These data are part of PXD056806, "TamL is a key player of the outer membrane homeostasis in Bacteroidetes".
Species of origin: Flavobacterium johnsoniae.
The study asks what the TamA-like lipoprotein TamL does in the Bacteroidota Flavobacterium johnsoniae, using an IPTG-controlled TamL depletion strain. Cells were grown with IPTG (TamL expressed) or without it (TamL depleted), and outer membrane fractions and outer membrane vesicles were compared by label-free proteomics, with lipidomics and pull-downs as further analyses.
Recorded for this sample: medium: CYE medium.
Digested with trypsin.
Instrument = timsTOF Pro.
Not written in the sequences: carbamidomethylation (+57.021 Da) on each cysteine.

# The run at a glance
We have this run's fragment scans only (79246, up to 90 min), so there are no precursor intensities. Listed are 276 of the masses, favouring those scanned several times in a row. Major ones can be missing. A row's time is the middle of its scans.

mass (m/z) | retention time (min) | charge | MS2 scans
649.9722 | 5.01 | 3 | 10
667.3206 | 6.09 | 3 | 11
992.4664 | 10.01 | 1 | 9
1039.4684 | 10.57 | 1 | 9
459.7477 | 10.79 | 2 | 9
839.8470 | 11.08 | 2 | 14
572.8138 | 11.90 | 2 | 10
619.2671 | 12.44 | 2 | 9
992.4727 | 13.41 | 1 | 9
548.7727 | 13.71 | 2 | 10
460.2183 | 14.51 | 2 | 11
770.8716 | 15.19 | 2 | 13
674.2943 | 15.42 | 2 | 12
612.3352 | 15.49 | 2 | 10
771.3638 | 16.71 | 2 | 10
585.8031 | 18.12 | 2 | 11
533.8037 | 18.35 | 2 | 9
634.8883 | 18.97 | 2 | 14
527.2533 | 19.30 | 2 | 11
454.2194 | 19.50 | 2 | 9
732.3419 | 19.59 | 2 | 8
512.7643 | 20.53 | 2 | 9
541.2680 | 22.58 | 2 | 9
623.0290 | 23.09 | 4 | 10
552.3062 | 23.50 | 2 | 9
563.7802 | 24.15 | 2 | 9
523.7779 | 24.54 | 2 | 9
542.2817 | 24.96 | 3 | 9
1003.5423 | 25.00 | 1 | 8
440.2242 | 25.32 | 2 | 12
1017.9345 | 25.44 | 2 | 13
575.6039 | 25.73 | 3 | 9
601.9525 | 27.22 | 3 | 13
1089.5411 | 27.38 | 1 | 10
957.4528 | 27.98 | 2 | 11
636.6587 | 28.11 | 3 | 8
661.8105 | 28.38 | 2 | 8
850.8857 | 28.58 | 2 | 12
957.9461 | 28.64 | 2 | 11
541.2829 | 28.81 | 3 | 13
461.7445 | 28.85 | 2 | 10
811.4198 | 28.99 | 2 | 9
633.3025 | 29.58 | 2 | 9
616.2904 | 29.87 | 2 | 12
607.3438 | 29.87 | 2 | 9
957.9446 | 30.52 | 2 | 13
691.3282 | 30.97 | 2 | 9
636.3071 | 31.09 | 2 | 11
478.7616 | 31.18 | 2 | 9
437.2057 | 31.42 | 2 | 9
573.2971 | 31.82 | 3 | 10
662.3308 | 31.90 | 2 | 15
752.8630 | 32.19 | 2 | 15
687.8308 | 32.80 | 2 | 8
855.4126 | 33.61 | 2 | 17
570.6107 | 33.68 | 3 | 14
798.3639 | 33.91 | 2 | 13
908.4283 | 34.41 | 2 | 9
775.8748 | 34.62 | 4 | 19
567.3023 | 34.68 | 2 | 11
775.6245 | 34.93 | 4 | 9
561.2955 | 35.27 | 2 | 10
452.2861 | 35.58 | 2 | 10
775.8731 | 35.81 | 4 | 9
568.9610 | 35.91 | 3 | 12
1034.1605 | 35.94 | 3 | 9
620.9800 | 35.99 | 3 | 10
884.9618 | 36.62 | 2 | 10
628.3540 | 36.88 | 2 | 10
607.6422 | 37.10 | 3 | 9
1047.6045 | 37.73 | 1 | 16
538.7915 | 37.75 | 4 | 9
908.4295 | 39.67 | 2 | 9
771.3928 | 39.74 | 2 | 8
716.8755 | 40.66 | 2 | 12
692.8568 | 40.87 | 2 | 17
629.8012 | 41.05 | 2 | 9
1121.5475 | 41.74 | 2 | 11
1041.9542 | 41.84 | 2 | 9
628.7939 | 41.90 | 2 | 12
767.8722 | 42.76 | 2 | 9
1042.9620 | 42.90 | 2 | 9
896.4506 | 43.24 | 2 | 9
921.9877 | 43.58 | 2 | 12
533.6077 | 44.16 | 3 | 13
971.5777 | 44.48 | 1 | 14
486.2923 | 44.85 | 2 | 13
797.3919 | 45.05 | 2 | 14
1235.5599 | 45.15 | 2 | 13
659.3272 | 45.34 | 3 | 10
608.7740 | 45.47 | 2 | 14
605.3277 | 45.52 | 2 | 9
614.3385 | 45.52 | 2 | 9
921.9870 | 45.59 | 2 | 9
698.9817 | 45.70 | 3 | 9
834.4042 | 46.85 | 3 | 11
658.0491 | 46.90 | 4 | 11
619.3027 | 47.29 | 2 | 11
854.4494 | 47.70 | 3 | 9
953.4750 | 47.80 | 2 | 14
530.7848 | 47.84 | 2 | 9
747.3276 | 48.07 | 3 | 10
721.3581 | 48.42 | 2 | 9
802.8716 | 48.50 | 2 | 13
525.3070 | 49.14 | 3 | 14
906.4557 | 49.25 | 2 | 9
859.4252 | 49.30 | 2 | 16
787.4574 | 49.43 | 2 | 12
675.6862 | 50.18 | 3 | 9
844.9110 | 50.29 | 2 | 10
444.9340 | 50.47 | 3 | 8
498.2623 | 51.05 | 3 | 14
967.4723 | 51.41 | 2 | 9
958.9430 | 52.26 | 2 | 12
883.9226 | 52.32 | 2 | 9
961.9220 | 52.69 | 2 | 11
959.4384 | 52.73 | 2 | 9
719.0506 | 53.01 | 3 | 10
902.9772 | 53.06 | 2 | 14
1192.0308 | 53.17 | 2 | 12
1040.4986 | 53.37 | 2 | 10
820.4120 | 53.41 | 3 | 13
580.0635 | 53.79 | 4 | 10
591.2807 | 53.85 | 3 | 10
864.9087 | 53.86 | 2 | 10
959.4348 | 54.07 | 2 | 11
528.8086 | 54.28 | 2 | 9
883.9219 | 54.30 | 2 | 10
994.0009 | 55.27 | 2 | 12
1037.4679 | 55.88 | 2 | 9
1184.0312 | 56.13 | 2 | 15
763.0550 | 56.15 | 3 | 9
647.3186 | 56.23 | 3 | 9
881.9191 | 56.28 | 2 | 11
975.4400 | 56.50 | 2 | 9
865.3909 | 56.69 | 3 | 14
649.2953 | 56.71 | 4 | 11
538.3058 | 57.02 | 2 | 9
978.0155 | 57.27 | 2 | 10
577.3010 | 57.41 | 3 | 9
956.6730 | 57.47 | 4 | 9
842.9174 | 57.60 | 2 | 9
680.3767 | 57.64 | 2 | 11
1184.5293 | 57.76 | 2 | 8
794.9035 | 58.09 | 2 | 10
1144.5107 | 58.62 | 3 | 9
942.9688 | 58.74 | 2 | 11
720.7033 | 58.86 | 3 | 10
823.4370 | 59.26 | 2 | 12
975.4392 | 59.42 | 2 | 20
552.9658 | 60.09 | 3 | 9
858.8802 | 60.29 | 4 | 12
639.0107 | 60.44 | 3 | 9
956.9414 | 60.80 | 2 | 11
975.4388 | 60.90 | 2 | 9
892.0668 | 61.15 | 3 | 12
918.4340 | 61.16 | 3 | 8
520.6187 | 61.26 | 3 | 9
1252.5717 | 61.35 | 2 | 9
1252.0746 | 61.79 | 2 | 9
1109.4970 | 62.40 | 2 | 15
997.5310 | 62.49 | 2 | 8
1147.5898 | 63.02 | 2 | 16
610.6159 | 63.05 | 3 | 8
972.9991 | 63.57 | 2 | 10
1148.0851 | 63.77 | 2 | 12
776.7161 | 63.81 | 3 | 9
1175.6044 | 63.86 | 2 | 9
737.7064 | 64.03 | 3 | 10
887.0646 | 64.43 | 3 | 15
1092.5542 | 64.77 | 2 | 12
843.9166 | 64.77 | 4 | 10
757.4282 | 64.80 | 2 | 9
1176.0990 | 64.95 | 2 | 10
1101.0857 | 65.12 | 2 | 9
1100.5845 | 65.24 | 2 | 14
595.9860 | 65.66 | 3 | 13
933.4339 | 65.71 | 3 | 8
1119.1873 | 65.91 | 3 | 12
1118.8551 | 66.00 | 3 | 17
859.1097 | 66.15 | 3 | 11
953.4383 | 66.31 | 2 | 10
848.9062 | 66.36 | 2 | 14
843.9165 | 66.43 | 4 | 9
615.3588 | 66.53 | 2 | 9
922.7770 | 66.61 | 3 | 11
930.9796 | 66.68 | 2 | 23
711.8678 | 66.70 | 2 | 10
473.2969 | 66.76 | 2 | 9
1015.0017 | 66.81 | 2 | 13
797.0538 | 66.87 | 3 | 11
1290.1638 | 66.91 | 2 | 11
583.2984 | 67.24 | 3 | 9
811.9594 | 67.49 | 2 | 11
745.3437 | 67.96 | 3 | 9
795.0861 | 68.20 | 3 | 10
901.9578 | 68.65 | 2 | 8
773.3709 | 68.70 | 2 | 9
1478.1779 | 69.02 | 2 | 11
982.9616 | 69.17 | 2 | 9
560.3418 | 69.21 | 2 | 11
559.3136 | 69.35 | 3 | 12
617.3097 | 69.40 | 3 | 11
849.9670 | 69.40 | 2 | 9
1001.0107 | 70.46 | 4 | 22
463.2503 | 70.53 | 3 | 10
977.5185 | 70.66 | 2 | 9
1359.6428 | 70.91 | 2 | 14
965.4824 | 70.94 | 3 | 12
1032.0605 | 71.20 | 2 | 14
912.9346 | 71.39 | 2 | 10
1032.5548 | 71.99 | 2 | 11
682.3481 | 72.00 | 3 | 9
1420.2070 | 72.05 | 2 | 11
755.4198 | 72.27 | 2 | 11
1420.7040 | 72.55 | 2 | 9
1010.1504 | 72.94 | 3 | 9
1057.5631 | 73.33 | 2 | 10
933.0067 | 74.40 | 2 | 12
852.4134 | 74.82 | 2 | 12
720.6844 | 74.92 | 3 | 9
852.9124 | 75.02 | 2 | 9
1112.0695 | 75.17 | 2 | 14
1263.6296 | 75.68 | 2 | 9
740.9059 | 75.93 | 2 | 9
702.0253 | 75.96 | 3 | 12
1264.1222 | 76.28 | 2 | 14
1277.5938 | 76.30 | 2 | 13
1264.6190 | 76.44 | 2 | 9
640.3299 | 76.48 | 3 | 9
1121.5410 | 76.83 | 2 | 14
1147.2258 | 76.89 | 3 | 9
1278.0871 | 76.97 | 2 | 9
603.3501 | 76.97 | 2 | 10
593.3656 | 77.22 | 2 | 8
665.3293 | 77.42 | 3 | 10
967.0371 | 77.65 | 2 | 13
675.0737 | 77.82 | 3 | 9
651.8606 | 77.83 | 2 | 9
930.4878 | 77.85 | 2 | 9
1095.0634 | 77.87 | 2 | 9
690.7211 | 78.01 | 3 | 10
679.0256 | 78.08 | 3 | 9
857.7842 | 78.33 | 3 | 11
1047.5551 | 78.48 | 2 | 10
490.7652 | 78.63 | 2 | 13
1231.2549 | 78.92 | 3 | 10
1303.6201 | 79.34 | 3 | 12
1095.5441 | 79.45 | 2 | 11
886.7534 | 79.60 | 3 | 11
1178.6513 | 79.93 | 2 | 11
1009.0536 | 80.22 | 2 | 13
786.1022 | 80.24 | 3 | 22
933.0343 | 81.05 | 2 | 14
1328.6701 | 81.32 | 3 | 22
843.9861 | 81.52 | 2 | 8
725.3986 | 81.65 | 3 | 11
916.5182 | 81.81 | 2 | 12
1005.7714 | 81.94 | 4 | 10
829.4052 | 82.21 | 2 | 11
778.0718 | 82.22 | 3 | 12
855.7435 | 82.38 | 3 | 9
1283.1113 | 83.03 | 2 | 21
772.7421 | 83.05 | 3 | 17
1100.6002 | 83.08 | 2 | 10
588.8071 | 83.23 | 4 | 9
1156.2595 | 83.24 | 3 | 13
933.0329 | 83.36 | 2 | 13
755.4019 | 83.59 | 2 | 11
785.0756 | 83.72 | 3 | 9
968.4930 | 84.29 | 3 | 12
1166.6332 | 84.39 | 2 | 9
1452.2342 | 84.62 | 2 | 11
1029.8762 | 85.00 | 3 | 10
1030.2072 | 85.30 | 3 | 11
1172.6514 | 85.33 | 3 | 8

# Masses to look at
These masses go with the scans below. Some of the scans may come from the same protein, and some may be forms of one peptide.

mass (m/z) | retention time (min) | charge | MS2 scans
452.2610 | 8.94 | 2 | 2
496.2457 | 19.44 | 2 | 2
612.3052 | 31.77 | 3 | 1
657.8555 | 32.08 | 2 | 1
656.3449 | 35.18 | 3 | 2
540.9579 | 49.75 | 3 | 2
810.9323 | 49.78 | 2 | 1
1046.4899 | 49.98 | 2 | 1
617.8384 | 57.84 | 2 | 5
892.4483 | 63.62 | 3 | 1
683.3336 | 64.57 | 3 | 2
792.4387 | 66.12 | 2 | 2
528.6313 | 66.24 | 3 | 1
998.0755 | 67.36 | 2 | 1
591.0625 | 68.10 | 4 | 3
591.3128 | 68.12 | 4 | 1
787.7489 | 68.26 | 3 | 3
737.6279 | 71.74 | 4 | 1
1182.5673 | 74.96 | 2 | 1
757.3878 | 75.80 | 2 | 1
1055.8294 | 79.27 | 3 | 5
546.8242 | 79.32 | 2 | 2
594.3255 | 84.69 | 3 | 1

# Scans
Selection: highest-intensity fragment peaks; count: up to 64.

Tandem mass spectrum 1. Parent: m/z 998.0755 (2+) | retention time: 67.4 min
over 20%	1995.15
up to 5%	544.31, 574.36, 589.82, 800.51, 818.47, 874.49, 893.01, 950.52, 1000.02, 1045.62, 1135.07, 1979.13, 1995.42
Candidate sequences:
1) IPVSTTHTITGSIIGVGLTK 90%
Source protein: Phosphate transporter (BKM63_13845, A0A1J7BSC0)
Fragment matches: 574.36 = y(6); 800.51 = y(8); 1045.62 = y(11); 893.01 = y(18)^2+; 950.52 = b(9); 874.49 = b(18)^2+

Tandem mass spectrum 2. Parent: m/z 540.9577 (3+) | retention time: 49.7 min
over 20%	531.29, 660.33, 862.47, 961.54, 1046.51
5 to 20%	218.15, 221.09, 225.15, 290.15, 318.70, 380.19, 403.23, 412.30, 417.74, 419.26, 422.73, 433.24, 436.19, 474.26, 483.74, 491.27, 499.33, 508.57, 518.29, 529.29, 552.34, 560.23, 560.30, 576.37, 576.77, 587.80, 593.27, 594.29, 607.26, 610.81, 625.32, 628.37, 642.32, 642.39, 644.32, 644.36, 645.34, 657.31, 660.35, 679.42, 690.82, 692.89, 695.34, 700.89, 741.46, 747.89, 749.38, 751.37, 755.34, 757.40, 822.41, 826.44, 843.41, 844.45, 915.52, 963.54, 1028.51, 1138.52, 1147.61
Candidate sequences:
1) GYLLKGETVEGAIDR 99%
Source protein: Ribonucleoside-diphosphate reductase, alpha chain (Fjoh_4065, A5FCJ4)
Fragment matches: 290.15 = y(2); 403.23 = y(3); 474.26 = y(4); 531.29 = y(5); 660.33 = y(6); 1046.51 = y(10); 587.80 = y(11)^2+; 644.36 = y(12)^2+; 700.89 = y(13)^2+; 221.09 = b(2); 862.47 = b(8); 961.54 = b(9); 1147.61 = b(11); 642.32 = y(6)-H2O; 843.41 = y(8)-NH3; 1028.51 = y(10)-H2O; 844.45 = b(8)-H2O; 422.73 = b(8)-H2O^2+

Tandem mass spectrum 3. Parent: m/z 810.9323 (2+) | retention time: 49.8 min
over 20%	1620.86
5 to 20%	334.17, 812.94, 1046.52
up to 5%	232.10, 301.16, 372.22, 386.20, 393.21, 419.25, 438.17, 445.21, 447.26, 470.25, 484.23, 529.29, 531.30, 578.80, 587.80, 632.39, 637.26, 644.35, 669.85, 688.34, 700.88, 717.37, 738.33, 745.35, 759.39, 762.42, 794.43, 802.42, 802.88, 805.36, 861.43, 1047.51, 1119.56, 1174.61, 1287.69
Same neutral mass as scan 2, at another charge and at about the same time. The peaks in common include that scan's y(10), y(11)^2+, y(12)^2+ and y(13)^2+.
Candidate sequences:
1) GYLLKGETVEGAIDR 90%
Source protein: Ribonucleoside-diphosphate reductase, alpha chain (Fjoh_4065, A5FCJ4)
Fragment matches: 759.39 = y(7); 1046.52 = y(10); 1174.61 = y(11); 587.80 = y(11)^2+; 1287.69 = y(12); 644.35 = y(12)^2+; 700.88 = y(13)^2+; 334.17 = b(3); 447.26 = b(4); 632.39 = b(6); 386.20 = y(3)-NH3; 578.80 = y(11)-H2O^2+; 802.42 = precursor-NH3^2+

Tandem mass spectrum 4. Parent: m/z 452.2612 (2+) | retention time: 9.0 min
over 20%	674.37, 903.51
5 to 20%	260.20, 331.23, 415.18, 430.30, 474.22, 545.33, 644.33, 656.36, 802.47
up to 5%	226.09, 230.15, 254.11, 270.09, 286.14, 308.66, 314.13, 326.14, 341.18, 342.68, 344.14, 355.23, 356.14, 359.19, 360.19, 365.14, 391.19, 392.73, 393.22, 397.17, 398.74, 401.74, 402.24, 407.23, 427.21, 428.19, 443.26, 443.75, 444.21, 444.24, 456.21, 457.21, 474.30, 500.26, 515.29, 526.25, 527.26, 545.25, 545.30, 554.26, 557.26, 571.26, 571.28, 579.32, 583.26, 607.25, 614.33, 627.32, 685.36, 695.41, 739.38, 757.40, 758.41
Candidate sequences:
1) TKEDVALK 99%
Source protein: Outer membrane protein TolC (SAMN05444388_102476, A0A1M5JCZ8)
Fragment matches: 260.20 = y(2); 331.23 = y(3); 430.30 = y(4); 545.33 = y(5); 674.37 = y(6); 802.47 = y(7); 401.74 = y(7)^2+; 230.15 = b(2); 359.19 = b(3); 474.22 = b(4); 644.33 = b(6); 757.40 = b(7); 656.36 = y(6)-H2O; 392.73 = y(7)-H2O^2+; 393.22 = y(7)-NH3^2+; 341.18 = b(3)-H2O; 456.21 = b(4)-H2O; 443.26 = precursor-H2O^2+; 443.75 = precursor-NH3^2+; 903.51 = precursor; 286.14 = DVA internal; 344.14 = EDV internal; 415.18 = EDVA internal

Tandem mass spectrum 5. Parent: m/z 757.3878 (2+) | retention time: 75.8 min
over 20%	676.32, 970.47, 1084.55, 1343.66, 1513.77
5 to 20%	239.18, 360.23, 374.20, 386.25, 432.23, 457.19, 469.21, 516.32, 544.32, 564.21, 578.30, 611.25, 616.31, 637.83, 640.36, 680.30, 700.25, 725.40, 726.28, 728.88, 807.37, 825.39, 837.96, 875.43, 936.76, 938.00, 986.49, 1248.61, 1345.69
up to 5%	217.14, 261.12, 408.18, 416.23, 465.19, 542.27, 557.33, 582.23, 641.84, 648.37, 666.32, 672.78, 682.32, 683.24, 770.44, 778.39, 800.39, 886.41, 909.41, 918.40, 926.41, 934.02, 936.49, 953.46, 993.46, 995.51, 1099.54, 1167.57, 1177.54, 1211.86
Candidate sequences:
1) GLPYIFFSDNVNK 99%
Source protein: Ribonucleoside-diphosphate reductase, alpha chain (Fjoh_4065, A5FCJ4)
Fragment matches: 360.23 = y(3); 676.32 = y(6); 970.47 = y(8); 542.27 = y(9)^2+; 1343.66 = y(11); 728.88 = y(12)^2+; 544.32 = b(5); 516.32 = a(5); 1513.77 = precursor

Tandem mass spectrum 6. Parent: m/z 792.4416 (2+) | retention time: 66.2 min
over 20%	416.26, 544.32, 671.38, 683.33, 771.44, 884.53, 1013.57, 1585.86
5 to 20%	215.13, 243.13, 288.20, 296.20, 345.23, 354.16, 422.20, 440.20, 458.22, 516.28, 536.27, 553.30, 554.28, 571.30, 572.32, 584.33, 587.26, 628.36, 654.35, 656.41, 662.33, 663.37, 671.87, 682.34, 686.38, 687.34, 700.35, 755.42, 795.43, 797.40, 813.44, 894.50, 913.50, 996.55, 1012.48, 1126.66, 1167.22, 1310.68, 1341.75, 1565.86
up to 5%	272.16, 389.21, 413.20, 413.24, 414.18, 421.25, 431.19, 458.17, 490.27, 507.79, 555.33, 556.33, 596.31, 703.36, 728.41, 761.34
Candidate sequences:
1) EISQLEIVQQAGIR 99%
Source protein: Ribonucleoside-diphosphate reductase, alpha chain (Fjoh_4065, A5FCJ4)
Fragment matches: 288.20 = y(2); 345.23 = y(3); 416.26 = y(4); 544.32 = y(5); 771.44 = y(7); 884.53 = y(8); 1013.57 = y(9); 1126.66 = y(10); 1341.75 = y(12); 671.38 = y(12)^2+; 243.13 = b(2); 458.22 = b(4); 571.30 = b(5); 700.35 = b(6); 813.44 = b(7); 996.55 = y(9)-NH3; 553.30 = b(5)-H2O; 554.28 = b(5)-NH3; 682.34 = b(6)-H2O; 683.33 = b(6)-NH3; 795.43 = b(7)-H2O; 894.50 = b(8)-H2O

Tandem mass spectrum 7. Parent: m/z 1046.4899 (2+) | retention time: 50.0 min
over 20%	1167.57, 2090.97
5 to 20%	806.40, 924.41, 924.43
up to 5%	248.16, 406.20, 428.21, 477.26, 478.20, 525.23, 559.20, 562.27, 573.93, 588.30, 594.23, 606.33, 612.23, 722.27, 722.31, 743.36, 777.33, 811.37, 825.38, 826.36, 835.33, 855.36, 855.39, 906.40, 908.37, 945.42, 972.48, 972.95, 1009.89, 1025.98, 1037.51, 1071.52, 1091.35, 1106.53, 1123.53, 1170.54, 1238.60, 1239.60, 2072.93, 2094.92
Candidate sequences:
1) FGYEDQLAPTYSNQTQTK picked at isotope +1 90%
Source protein: TonB-dependent receptor (Fjoh_3901, A5FD15)
Fragment matches: 248.16 = y(2); 477.26 = y(4); 806.40 = y(7); 1167.57 = y(10); 1238.60 = y(11); 612.23 = b(5); 924.41 = b(8); 588.30 = y(5)-NH3; 594.23 = b(5)-H2O; 722.27 = b(6)-H2O; 906.40 = b(8)-H2O; 2090.97 = precursor; 428.21 = DQLA internal; 1239.60 = y(11) 13C

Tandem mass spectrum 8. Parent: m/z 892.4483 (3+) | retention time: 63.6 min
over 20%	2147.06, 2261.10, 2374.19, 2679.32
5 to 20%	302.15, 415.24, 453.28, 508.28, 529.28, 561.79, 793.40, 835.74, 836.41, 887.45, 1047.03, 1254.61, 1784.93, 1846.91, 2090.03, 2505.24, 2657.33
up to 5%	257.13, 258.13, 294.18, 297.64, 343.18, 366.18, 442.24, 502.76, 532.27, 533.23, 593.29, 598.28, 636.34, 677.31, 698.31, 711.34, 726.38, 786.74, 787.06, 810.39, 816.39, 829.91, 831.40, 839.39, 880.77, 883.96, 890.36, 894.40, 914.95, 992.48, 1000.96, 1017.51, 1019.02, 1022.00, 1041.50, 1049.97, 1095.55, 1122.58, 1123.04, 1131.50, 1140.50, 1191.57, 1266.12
Candidate sequences:
1) GIMLNGGSVQHMSQLTQQEKDVFK 90%
Source protein: Ribonucleoside-diphosphate reductase, alpha chain (Fjoh_4065, A5FCJ4)
Fragment matches: 294.18 = y(2); 508.28 = y(4); 1122.58 = y(9); 561.79 = y(9)^2+; 1846.91 = y(15); 2090.03 = y(18); 2147.06 = y(19); 2261.10 = y(20); 2374.19 = y(21); 2505.24 = y(22); 835.74 = y(22)^3+; 302.15 = b(3); 415.24 = b(4); 529.28 = b(5); 1191.57 = b(22)^2+; 502.76 = y(8)-NH3^2+; 914.95 = y(15)-H2O^2+

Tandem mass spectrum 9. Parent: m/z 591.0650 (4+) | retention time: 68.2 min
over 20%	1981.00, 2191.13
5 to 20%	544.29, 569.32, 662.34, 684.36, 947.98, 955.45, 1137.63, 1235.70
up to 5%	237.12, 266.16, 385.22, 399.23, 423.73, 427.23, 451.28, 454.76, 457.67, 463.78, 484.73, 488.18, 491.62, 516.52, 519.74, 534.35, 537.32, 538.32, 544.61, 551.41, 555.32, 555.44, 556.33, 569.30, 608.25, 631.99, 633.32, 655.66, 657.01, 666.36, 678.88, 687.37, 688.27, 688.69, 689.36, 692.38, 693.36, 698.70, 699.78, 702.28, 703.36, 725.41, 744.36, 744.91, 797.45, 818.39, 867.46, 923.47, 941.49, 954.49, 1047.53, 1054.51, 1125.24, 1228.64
Candidate sequences:
1) GLPISCFNVHVPDKIEGITHK 99%
Source protein: Ribonucleoside-diphosphate reductase, alpha chain (Fjoh_4065, A5FCJ4)
Fragment matches: 385.22 = y(3); 555.32 = y(5); 684.36 = y(6); 797.45 = y(7); 399.23 = y(7)^2+; 1137.63 = y(10); 569.32 = y(10)^2+; 687.37 = y(12)^2+; 491.62 = y(13)^3+; 867.46 = y(15)^2+; 631.99 = y(16)^3+; 1981.00 = y(17); 1047.53 = y(18)^2+; 698.70 = y(18)^3+; 2191.13 = y(19); 693.36 = b(19)^3+; 266.16 = y(2)-H2O; 537.32 = y(5)-H2O; 666.36 = y(6)-H2O; 454.76 = y(8)-NH3^2+; 923.47 = b(17)-H2O^2+

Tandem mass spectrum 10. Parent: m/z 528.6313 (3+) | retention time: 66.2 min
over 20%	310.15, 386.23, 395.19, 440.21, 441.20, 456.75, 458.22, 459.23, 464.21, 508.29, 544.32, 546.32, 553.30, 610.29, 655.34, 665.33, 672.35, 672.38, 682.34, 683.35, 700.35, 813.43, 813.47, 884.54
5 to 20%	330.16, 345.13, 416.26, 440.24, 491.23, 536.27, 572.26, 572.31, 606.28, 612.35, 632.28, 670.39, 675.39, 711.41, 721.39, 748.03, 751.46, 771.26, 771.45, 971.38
The same neutral mass as scan 6, in a different charge state and at about the same time. Recurring here: scan 6's b(4), b(6), b(7), y(4), y(5), y(7) and y(8).
Candidate sequences:
1) EISQLEIVQQAGIR 99%
Source protein: Ribonucleoside-diphosphate reductase, alpha chain (Fjoh_4065, A5FCJ4)
Fragment matches: 416.26 = y(4); 544.32 = y(5); 672.38 = y(6); 771.45 = y(7); 386.23 = y(7)^2+; 884.54 = y(8); 330.16 = b(3); 458.22 = b(4); 700.35 = b(6); 813.43 = b(7); 655.34 = y(6)-NH3; 440.21 = b(4)-H2O; 441.20 = b(4)-NH3; 553.30 = b(5)-H2O; 682.34 = b(6)-H2O; 672.35 = a(6)

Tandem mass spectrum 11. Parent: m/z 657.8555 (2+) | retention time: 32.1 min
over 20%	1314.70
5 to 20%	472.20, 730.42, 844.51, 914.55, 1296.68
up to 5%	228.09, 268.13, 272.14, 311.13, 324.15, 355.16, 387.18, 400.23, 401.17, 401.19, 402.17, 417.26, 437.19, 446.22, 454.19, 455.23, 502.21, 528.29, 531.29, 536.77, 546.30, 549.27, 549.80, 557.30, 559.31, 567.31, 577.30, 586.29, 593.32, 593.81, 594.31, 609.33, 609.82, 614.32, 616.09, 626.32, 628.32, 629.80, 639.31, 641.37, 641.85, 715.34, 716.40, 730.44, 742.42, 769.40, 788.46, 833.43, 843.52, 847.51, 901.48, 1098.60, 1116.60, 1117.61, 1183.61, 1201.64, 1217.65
Candidate sequences:
1) PTSDALALENRK 99%
Source protein: Outer membrane protein TolC (SAMN05444388_102476, A0A1M5JCZ8)
Fragment matches: 417.26 = y(3); 546.30 = y(4); 730.42 = y(6); 843.52 = y(7); 914.55 = y(8); 1116.60 = y(10); 1217.65 = y(11); 609.33 = y(11)^2+; 401.17 = b(4); 472.20 = b(5); 769.40 = b(8); 400.23 = y(3)-NH3; 528.29 = y(4)-H2O; 641.37 = y(5)-H2O; 1098.60 = y(10)-H2O; 549.80 = y(10)-H2O^2+; 268.13 = b(3)-H2O; 454.19 = b(5)-H2O; 1314.70 = precursor; 1117.61 = y(10) 13C

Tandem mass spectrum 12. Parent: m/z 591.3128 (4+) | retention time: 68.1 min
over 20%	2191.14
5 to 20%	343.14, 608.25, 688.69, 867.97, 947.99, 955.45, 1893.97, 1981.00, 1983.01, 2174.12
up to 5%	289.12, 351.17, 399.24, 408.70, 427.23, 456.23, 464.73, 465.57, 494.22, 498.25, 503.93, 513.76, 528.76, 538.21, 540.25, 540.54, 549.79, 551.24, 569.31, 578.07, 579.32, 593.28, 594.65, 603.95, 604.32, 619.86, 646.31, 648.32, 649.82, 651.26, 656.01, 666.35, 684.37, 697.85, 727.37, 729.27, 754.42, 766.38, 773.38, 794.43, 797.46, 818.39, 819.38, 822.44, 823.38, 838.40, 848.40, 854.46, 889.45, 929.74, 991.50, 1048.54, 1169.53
Relative to scan 9, this peptide measures about 0.99 Da heavier. Shared peaks include scan 9's y(6), y(7), y(7)^2+ and y(10)^2+. Shifted by that mass, divided by the ion's charge: that scan's y(15)^2+ to 867.97.
Candidate sequences:
1) GLPISCFN[Deamidated]VHVPDKIEGITHK 85%
Source protein: Ribonucleoside-diphosphate reductase, alpha chain (Fjoh_4065, A5FCJ4)
Fragment matches: 684.37 = y(6); 797.46 = y(7); 399.24 = y(7)^2+; 569.31 = y(10)^2+; 794.43 = y(14)^2+; 867.97 = y(15)^2+; 947.99 = y(16)^2+; 991.50 = y(17)^2+; 2174.12 = y(19)-H2O; 604.32 = b(11)-H2O^2+

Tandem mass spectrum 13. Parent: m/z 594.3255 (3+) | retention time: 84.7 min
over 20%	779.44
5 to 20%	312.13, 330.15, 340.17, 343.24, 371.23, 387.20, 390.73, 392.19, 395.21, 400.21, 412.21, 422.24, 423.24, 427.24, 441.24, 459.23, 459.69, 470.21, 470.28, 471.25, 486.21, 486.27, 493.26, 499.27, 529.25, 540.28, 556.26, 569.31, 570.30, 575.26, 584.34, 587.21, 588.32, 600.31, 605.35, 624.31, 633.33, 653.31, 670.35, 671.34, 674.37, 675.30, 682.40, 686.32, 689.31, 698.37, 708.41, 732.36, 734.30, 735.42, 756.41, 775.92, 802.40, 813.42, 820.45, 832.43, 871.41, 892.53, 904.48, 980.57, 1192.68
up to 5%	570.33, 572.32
Candidate sequences:
1) AMLGMANLSLPIFAGFK 90%
Source protein: Outer membrane protein TolC (SAMN05444388_102476, A0A1M5JCZ8)
Fragment matches: 422.24 = y(4); 569.31 = y(5); 682.40 = y(6); 779.44 = y(7); 892.53 = y(8); 689.31 = b(7); 802.40 = b(8); 871.41 = b(9)-H2O; 588.32 = precursor-H2O^3+; 486.27 = PIFAG internal

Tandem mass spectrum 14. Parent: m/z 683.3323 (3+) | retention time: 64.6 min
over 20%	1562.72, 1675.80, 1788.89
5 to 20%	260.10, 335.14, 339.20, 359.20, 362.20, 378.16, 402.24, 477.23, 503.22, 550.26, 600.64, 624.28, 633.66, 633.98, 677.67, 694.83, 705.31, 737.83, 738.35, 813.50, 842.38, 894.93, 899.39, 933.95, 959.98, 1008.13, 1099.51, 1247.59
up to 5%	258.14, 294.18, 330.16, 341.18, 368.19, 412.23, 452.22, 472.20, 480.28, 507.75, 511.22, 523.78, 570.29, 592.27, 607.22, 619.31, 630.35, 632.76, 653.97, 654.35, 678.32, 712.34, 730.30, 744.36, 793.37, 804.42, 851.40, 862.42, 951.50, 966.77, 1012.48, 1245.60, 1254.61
Candidate sequences:
1) MQLLSSAAFSLGHGGNDSQK 99%
Source protein: Phosphate transporter (BKM63_13845, A0A1J7BSC0)
Fragment matches: 362.20 = y(3); 477.23 = y(4); 705.31 = y(7); 842.38 = y(8); 899.39 = y(9); 1012.48 = y(10); 1099.51 = y(11); 550.26 = y(11)^2+; 694.83 = y(14)^2+; 738.35 = y(15)^2+; 1562.72 = y(16); 1675.80 = y(17); 1788.89 = y(18); 260.10 = b(2); 258.14 = y(2)-NH3; 677.67 = precursor-NH3^3+

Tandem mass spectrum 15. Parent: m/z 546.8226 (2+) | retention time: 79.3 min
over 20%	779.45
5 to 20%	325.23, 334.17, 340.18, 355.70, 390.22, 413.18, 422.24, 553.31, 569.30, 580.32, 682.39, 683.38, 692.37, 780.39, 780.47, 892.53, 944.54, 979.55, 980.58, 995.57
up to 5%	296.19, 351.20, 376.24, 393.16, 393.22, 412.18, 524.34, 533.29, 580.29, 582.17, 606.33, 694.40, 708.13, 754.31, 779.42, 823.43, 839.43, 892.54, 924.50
Against scan 13, the neutral mass is about 688.32 Da lighter. Shared peaks include that scan's y(4), y(5), y(6), y(7) and y(8).
Candidate sequences:
1) LSLPIFAGFK 75%
2) LSLPLFAGFK 20%
The I/L forms fit the peaks equally well.
Source protein: Outer membrane protein TolC (SAMN05444388_102476, A0A1M5JCZ8)
Fragment matches (first sequence): 351.20 = y(3); 422.24 = y(4); 569.30 = y(5); 682.39 = y(6); 779.45 = y(7); 390.22 = y(7)^2+; 892.53 = y(8); 979.55 = y(9); 524.34 = b(5); 334.17 = y(3)-NH3; 296.19 = b(3)-H2O

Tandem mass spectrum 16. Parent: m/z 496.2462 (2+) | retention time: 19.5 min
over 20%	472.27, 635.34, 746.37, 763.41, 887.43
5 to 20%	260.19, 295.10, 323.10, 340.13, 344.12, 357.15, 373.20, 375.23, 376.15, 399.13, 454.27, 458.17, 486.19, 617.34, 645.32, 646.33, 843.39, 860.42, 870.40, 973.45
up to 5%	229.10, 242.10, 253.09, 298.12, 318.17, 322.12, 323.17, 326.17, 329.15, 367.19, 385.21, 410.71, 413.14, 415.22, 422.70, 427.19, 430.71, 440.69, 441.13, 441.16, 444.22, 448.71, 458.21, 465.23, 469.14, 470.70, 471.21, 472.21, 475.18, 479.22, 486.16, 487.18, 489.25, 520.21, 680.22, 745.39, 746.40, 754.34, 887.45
Candidate sequences:
1) NNQYPDLK 99%
Source protein: Outer membrane protein TolC (SAMN05444388_102476, A0A1M5JCZ8)
Fragment matches: 260.19 = y(2); 375.23 = y(3); 472.27 = y(4); 635.34 = y(5); 318.17 = y(5)^2+; 763.41 = y(6); 229.10 = b(2); 357.15 = b(3); 520.21 = b(4); 454.27 = y(4)-H2O; 617.34 = y(5)-H2O; 745.39 = y(6)-H2O; 746.37 = y(6)-NH3; 373.20 = y(6)-H2O^2+; 860.42 = y(7)-NH3; 430.71 = y(7)-NH3^2+; 340.13 = b(3)-NH3; 329.15 = a(3); 326.17 = PDL internal; 376.15 = YPD internal

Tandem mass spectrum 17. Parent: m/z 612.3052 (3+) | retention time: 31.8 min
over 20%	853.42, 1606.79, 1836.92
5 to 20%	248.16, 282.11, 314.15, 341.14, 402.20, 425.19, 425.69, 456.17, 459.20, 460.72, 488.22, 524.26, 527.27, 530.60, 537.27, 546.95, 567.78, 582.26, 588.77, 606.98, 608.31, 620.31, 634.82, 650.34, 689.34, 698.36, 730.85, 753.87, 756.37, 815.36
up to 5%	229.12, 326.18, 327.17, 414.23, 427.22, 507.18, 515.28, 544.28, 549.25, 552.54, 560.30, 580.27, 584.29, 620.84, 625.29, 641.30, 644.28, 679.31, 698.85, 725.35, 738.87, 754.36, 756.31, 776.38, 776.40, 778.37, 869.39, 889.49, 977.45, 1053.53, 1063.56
Candidate sequences:
1) IDPNEVNSLPHNEAGTK 99%
Source protein: Ribonucleoside-diphosphate reductase, alpha chain (Fjoh_4065, A5FCJ4)
Fragment matches: 248.16 = y(2); 756.37 = y(7); 853.42 = y(8); 427.22 = y(8)^2+; 1053.53 = y(10); 527.27 = y(10)^2+; 584.29 = y(11)^2+; 698.36 = y(13)^2+; 1606.79 = y(15); 229.12 = b(2); 326.18 = b(3); 869.39 = b(8); 689.34 = y(13)-H2O^2+; 414.23 = VNSL internal; 456.17 = DPNE internal

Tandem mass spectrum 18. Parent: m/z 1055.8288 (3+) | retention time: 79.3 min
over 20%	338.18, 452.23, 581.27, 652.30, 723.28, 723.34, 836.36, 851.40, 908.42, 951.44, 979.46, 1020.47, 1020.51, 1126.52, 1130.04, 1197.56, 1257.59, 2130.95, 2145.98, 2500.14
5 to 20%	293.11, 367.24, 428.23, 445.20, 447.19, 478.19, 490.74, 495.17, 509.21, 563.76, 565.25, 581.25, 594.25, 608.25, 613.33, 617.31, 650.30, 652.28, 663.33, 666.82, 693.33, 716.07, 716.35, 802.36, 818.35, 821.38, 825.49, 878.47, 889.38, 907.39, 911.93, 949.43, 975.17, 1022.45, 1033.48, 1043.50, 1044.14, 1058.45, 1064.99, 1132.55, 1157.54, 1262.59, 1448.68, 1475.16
Candidate sequences:
1) SIEDYDLAINQSVVYEEAFQQAAENYR 99%
Source protein: Outer membrane protein TolC (SAMN05444388_102476, A0A1M5JCZ8)
Fragment matches: 338.18 = y(2); 452.23 = y(3); 581.27 = y(4); 652.30 = y(5); 723.34 = y(6); 851.40 = y(7); 979.46 = y(8); 1126.52 = y(9); 563.76 = y(9)^2+; 1197.56 = y(10); 2145.98 = y(18); 1130.04 = y(19)^2+; 445.20 = b(4); 608.25 = b(5); 723.28 = b(6); 836.36 = b(7); 907.39 = b(8); 1020.51 = b(9); 1262.59 = b(11); 1448.68 = b(13); 1064.99 = y(18)-NH3^2+; 818.35 = b(7)-H2O; 889.38 = b(8)-H2O; 293.11 = YE internal; 478.19 = AENY internal

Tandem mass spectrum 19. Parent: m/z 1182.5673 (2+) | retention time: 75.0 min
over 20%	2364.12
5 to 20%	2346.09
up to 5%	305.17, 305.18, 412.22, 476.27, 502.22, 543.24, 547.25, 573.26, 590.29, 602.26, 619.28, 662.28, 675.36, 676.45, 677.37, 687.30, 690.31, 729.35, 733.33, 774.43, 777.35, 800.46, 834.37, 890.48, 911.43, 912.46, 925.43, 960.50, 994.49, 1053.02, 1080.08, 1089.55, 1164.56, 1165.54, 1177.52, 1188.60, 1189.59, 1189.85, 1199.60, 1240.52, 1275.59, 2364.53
Candidate sequences:
1) FDNGLADTNDLVEADVEQLSAK 90%
Source protein: Outer membrane protein TolC (SAMN05444388_102476, A0A1M5JCZ8)
Fragment matches: 305.18 = y(3); 675.36 = y(6); 774.43 = y(7); 960.50 = y(9); 1089.55 = y(10); 1188.60 = y(11); 994.49 = y(19)^2+; 547.25 = b(5); 733.33 = b(7); 834.37 = b(8); 1275.59 = b(12); 2364.12 = precursor; 1189.59 = y(11) 13C

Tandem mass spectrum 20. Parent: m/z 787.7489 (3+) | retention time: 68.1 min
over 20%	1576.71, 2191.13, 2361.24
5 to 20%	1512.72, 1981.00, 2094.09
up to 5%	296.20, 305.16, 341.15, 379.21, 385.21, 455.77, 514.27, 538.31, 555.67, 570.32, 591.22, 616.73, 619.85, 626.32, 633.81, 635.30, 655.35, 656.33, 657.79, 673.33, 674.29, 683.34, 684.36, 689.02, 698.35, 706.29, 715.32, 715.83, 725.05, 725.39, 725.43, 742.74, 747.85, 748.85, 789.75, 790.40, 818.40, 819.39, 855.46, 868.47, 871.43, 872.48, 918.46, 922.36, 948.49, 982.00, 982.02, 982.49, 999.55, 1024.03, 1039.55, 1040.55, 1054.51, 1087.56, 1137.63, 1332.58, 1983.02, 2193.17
The same neutral mass as scan 9, at another charge and at about the same time. The peaks in common include that scan's y(6), y(10), y(17) and y(19).
Candidate sequences:
1) GLPISCFNVHVPDKIEGITHK 90%
Source protein: Ribonucleoside-diphosphate reductase, alpha chain (Fjoh_4065, A5FCJ4)
Fragment matches: 684.36 = y(6); 1137.63 = y(10); 1981.00 = y(17); 2094.09 = y(18); 2191.13 = y(19); 1039.55 = b(19)^2+; 982.00 = y(17)-H2O^2+; 982.49 = y(17)-NH3^2+; 1087.56 = y(19)-NH3^2+; 2361.24 = precursor

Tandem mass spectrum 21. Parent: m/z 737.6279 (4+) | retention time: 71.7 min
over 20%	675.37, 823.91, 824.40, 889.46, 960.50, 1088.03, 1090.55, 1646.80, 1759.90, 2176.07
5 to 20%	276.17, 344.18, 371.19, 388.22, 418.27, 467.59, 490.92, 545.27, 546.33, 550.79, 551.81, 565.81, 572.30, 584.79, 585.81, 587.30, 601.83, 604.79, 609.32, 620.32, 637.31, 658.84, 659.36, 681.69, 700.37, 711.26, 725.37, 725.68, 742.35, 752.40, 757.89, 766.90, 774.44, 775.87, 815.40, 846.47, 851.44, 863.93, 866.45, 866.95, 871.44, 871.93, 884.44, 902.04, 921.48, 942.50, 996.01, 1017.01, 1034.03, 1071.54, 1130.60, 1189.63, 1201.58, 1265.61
Relative to scan 19, the neutral mass is about 583.36 Da heavier. Shared peaks include scan 19's y(6) and y(7). Moved by the same mass: scan 19's b(5) to 1130.60 (b(10) here).
Candidate sequences:
1) LVKDKFDNGLADTNDLVEADVEQLSAK 90%
Source protein: Outer membrane protein TolC (SAMN05444388_102476, A0A1M5JCZ8)
Fragment matches: 418.27 = y(4); 546.33 = y(5); 675.37 = y(6); 774.44 = y(7); 889.46 = y(8); 545.27 = y(10)^2+; 846.47 = b(7); 960.50 = b(8); 1130.60 = b(10); 565.81 = b(10)^2+; 658.84 = b(12)^2+; 1646.80 = b(15); 823.91 = b(15)^2+; 1759.90 = b(16); 587.30 = b(16)^3+; 620.32 = b(17)^3+; 725.37 = b(20)^3+; 1201.58 = b(22)^2+; 1265.61 = b(23)^2+; 871.44 = y(8)-H2O; 1071.54 = y(10)-H2O; 585.81 = y(11)-H2O^2+; 942.50 = b(8)-H2O; 700.37 = b(13)-H2O^2+; 757.89 = b(14)-NH3^2+; 815.40 = b(15)-NH3^2+; 871.93 = b(16)-NH3^2+; 921.48 = b(17)-NH3^2+; 371.19 = EQL internal

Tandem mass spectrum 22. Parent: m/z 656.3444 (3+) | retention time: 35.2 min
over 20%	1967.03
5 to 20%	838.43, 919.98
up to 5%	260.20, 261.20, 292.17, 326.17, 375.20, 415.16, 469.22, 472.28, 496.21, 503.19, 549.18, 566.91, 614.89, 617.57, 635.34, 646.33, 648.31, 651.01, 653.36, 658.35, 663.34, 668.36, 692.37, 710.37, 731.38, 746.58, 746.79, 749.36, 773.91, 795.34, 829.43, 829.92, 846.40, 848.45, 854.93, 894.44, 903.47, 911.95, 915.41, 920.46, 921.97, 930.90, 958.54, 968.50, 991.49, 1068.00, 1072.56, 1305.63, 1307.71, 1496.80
Relative to scan 16, the neutral mass is about 975.53 Da heavier. Shared peaks include that scan's y(2), y(4) and y(5).
Candidate sequences:
1) KYELQSVKNNQYPDLK 99%
Source protein: Outer membrane protein TolC (SAMN05444388_102476, A0A1M5JCZ8)
Fragment matches: 260.20 = y(2); 472.28 = y(4); 635.34 = y(5); 991.49 = y(8); 653.36 = y(11)^2+; 773.91 = y(13)^2+; 838.43 = y(14)^2+; 919.98 = y(15)^2+; 292.17 = b(2); 375.20 = b(6)^2+; 848.45 = b(7); 829.43 = y(14)-H2O^2+; 829.92 = y(14)-NH3^2+; 731.38 = b(6)-H2O; 958.54 = b(8)-H2O; 1072.56 = b(9)-H2O; 658.35 = b(11)-NH3^2+; 1967.03 = precursor

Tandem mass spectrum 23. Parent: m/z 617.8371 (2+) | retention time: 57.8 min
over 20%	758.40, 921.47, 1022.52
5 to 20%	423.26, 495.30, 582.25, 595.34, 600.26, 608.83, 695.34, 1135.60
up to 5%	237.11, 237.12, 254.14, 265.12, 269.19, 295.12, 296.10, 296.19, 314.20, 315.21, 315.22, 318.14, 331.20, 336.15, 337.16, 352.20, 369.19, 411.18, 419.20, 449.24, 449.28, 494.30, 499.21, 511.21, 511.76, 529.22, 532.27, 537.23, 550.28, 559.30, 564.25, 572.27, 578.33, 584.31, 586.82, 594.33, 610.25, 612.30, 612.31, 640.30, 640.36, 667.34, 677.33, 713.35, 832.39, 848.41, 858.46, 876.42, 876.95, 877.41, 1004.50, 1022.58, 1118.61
Candidate sequences:
1) VITYYTALYK 99%
Source protein: Outer membrane protein TolC (SAMN05444388_102476, A0A1M5JCZ8)
Fragment matches: 423.26 = y(3); 494.30 = y(4); 595.34 = y(5); 758.40 = y(6); 921.47 = y(7); 1022.52 = y(8); 511.76 = y(8)^2+; 1135.60 = y(9); 578.33 = y(5)-NH3; 1004.50 = y(8)-H2O; 559.30 = y(9)-H2O^2+; 296.19 = b(3)-H2O; 608.83 = precursor-H2O^2+; 237.12 = TY-CO internal; 265.12 = TY internal; 449.24 = YTAL internal

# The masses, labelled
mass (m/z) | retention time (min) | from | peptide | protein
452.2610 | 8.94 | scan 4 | TKEDVALK | Outer membrane protein TolC (A0A1M5JCZ8)
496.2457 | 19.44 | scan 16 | NNQYPDLK | Outer membrane protein TolC (A0A1M5JCZ8)
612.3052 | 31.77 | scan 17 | IDPNEVNSLPHNEAGTK | Ribonucleoside-diphosphate reductase, alpha chain (A5FCJ4)
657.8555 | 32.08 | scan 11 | PTSDALALENRK | Outer membrane protein TolC (A0A1M5JCZ8)
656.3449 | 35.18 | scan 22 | KYELQSVKNNQYPDLK | Outer membrane protein TolC (A0A1M5JCZ8)
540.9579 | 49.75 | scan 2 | GYLLKGETVEGAIDR | Ribonucleoside-diphosphate reductase, alpha chain (A5FCJ4)
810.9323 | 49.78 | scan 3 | GYLLKGETVEGAIDR | Ribonucleoside-diphosphate reductase, alpha chain (A5FCJ4)
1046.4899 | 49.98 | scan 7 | FGYEDQLAPTYSNQTQTK picked at isotope +1 | TonB-dependent receptor (A5FD15)
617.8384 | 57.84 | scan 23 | VITYYTALYK | Outer membrane protein TolC (A0A1M5JCZ8)
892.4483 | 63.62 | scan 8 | GIMLNGGSVQHMSQLTQQEKDVFK | Ribonucleoside-diphosphate reductase, alpha chain (A5FCJ4)
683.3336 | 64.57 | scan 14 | MQLLSSAAFSLGHGGNDSQK | Phosphate transporter (A0A1J7BSC0)
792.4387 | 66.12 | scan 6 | EISQLEIVQQAGIR | Ribonucleoside-diphosphate reductase, alpha chain (A5FCJ4)
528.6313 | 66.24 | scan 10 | EISQLEIVQQAGIR | Ribonucleoside-diphosphate reductase, alpha chain (A5FCJ4)
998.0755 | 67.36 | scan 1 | IPVSTTHTITGSIIGVGLTK | Phosphate transporter (A0A1J7BSC0)
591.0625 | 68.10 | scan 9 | GLPISCFNVHVPDKIEGITHK | Ribonucleoside-diphosphate reductase, alpha chain (A5FCJ4)
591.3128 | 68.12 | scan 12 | GLPISCFN[Deamidated]VHVPDKIEGITHK | Ribonucleoside-diphosphate reductase, alpha chain (A5FCJ4)
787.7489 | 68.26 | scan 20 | GLPISCFNVHVPDKIEGITHK | Ribonucleoside-diphosphate reductase, alpha chain (A5FCJ4)
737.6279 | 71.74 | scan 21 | LVKDKFDNGLADTNDLVEADVEQLSAK | Outer membrane protein TolC (A0A1M5JCZ8)
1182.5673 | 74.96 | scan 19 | FDNGLADTNDLVEADVEQLSAK | Outer membrane protein TolC (A0A1M5JCZ8)
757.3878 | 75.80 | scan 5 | GLPYIFFSDNVNK | Ribonucleoside-diphosphate reductase, alpha chain (A5FCJ4)
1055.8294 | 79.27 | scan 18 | SIEDYDLAINQSVVYEEAFQQAAENYR | Outer membrane protein TolC (A0A1M5JCZ8)
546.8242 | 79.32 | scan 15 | LSLPIFAGFK (I or L uncertain) | Outer membrane protein TolC (A0A1M5JCZ8)
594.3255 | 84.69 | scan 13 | AMLGMANLSLPIFAGFK | Outer membrane protein TolC (A0A1M5JCZ8)

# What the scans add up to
- Scans 1 and 14: 2 peptides of Phosphate transporter (BKM63_13845, A0A1J7BSC0). These scans cover residues 271-290 and 388-407 of its 446 residues.
- Scans 2, 3, 5, 6, 8, 9, 10, 12, 17 and 20: 6 peptides of Ribonucleoside-diphosphate reductase, alpha chain (Fjoh_4065, A5FCJ4). These scans cover residues 4-20, 35-49, 91-111, 235-247, 463-486 and 490-503 of its 565 residues.
- Scans 4, 11, 13, 15, 16, 18, 19, 21, 22 and 23: 10 peptides of Outer membrane protein TolC (SAMN05444388_102476, A0A1M5JCZ8). These scans cover residues 54-69, 99-115, 137-154, 246-257 and 353-406 of its 439 residues.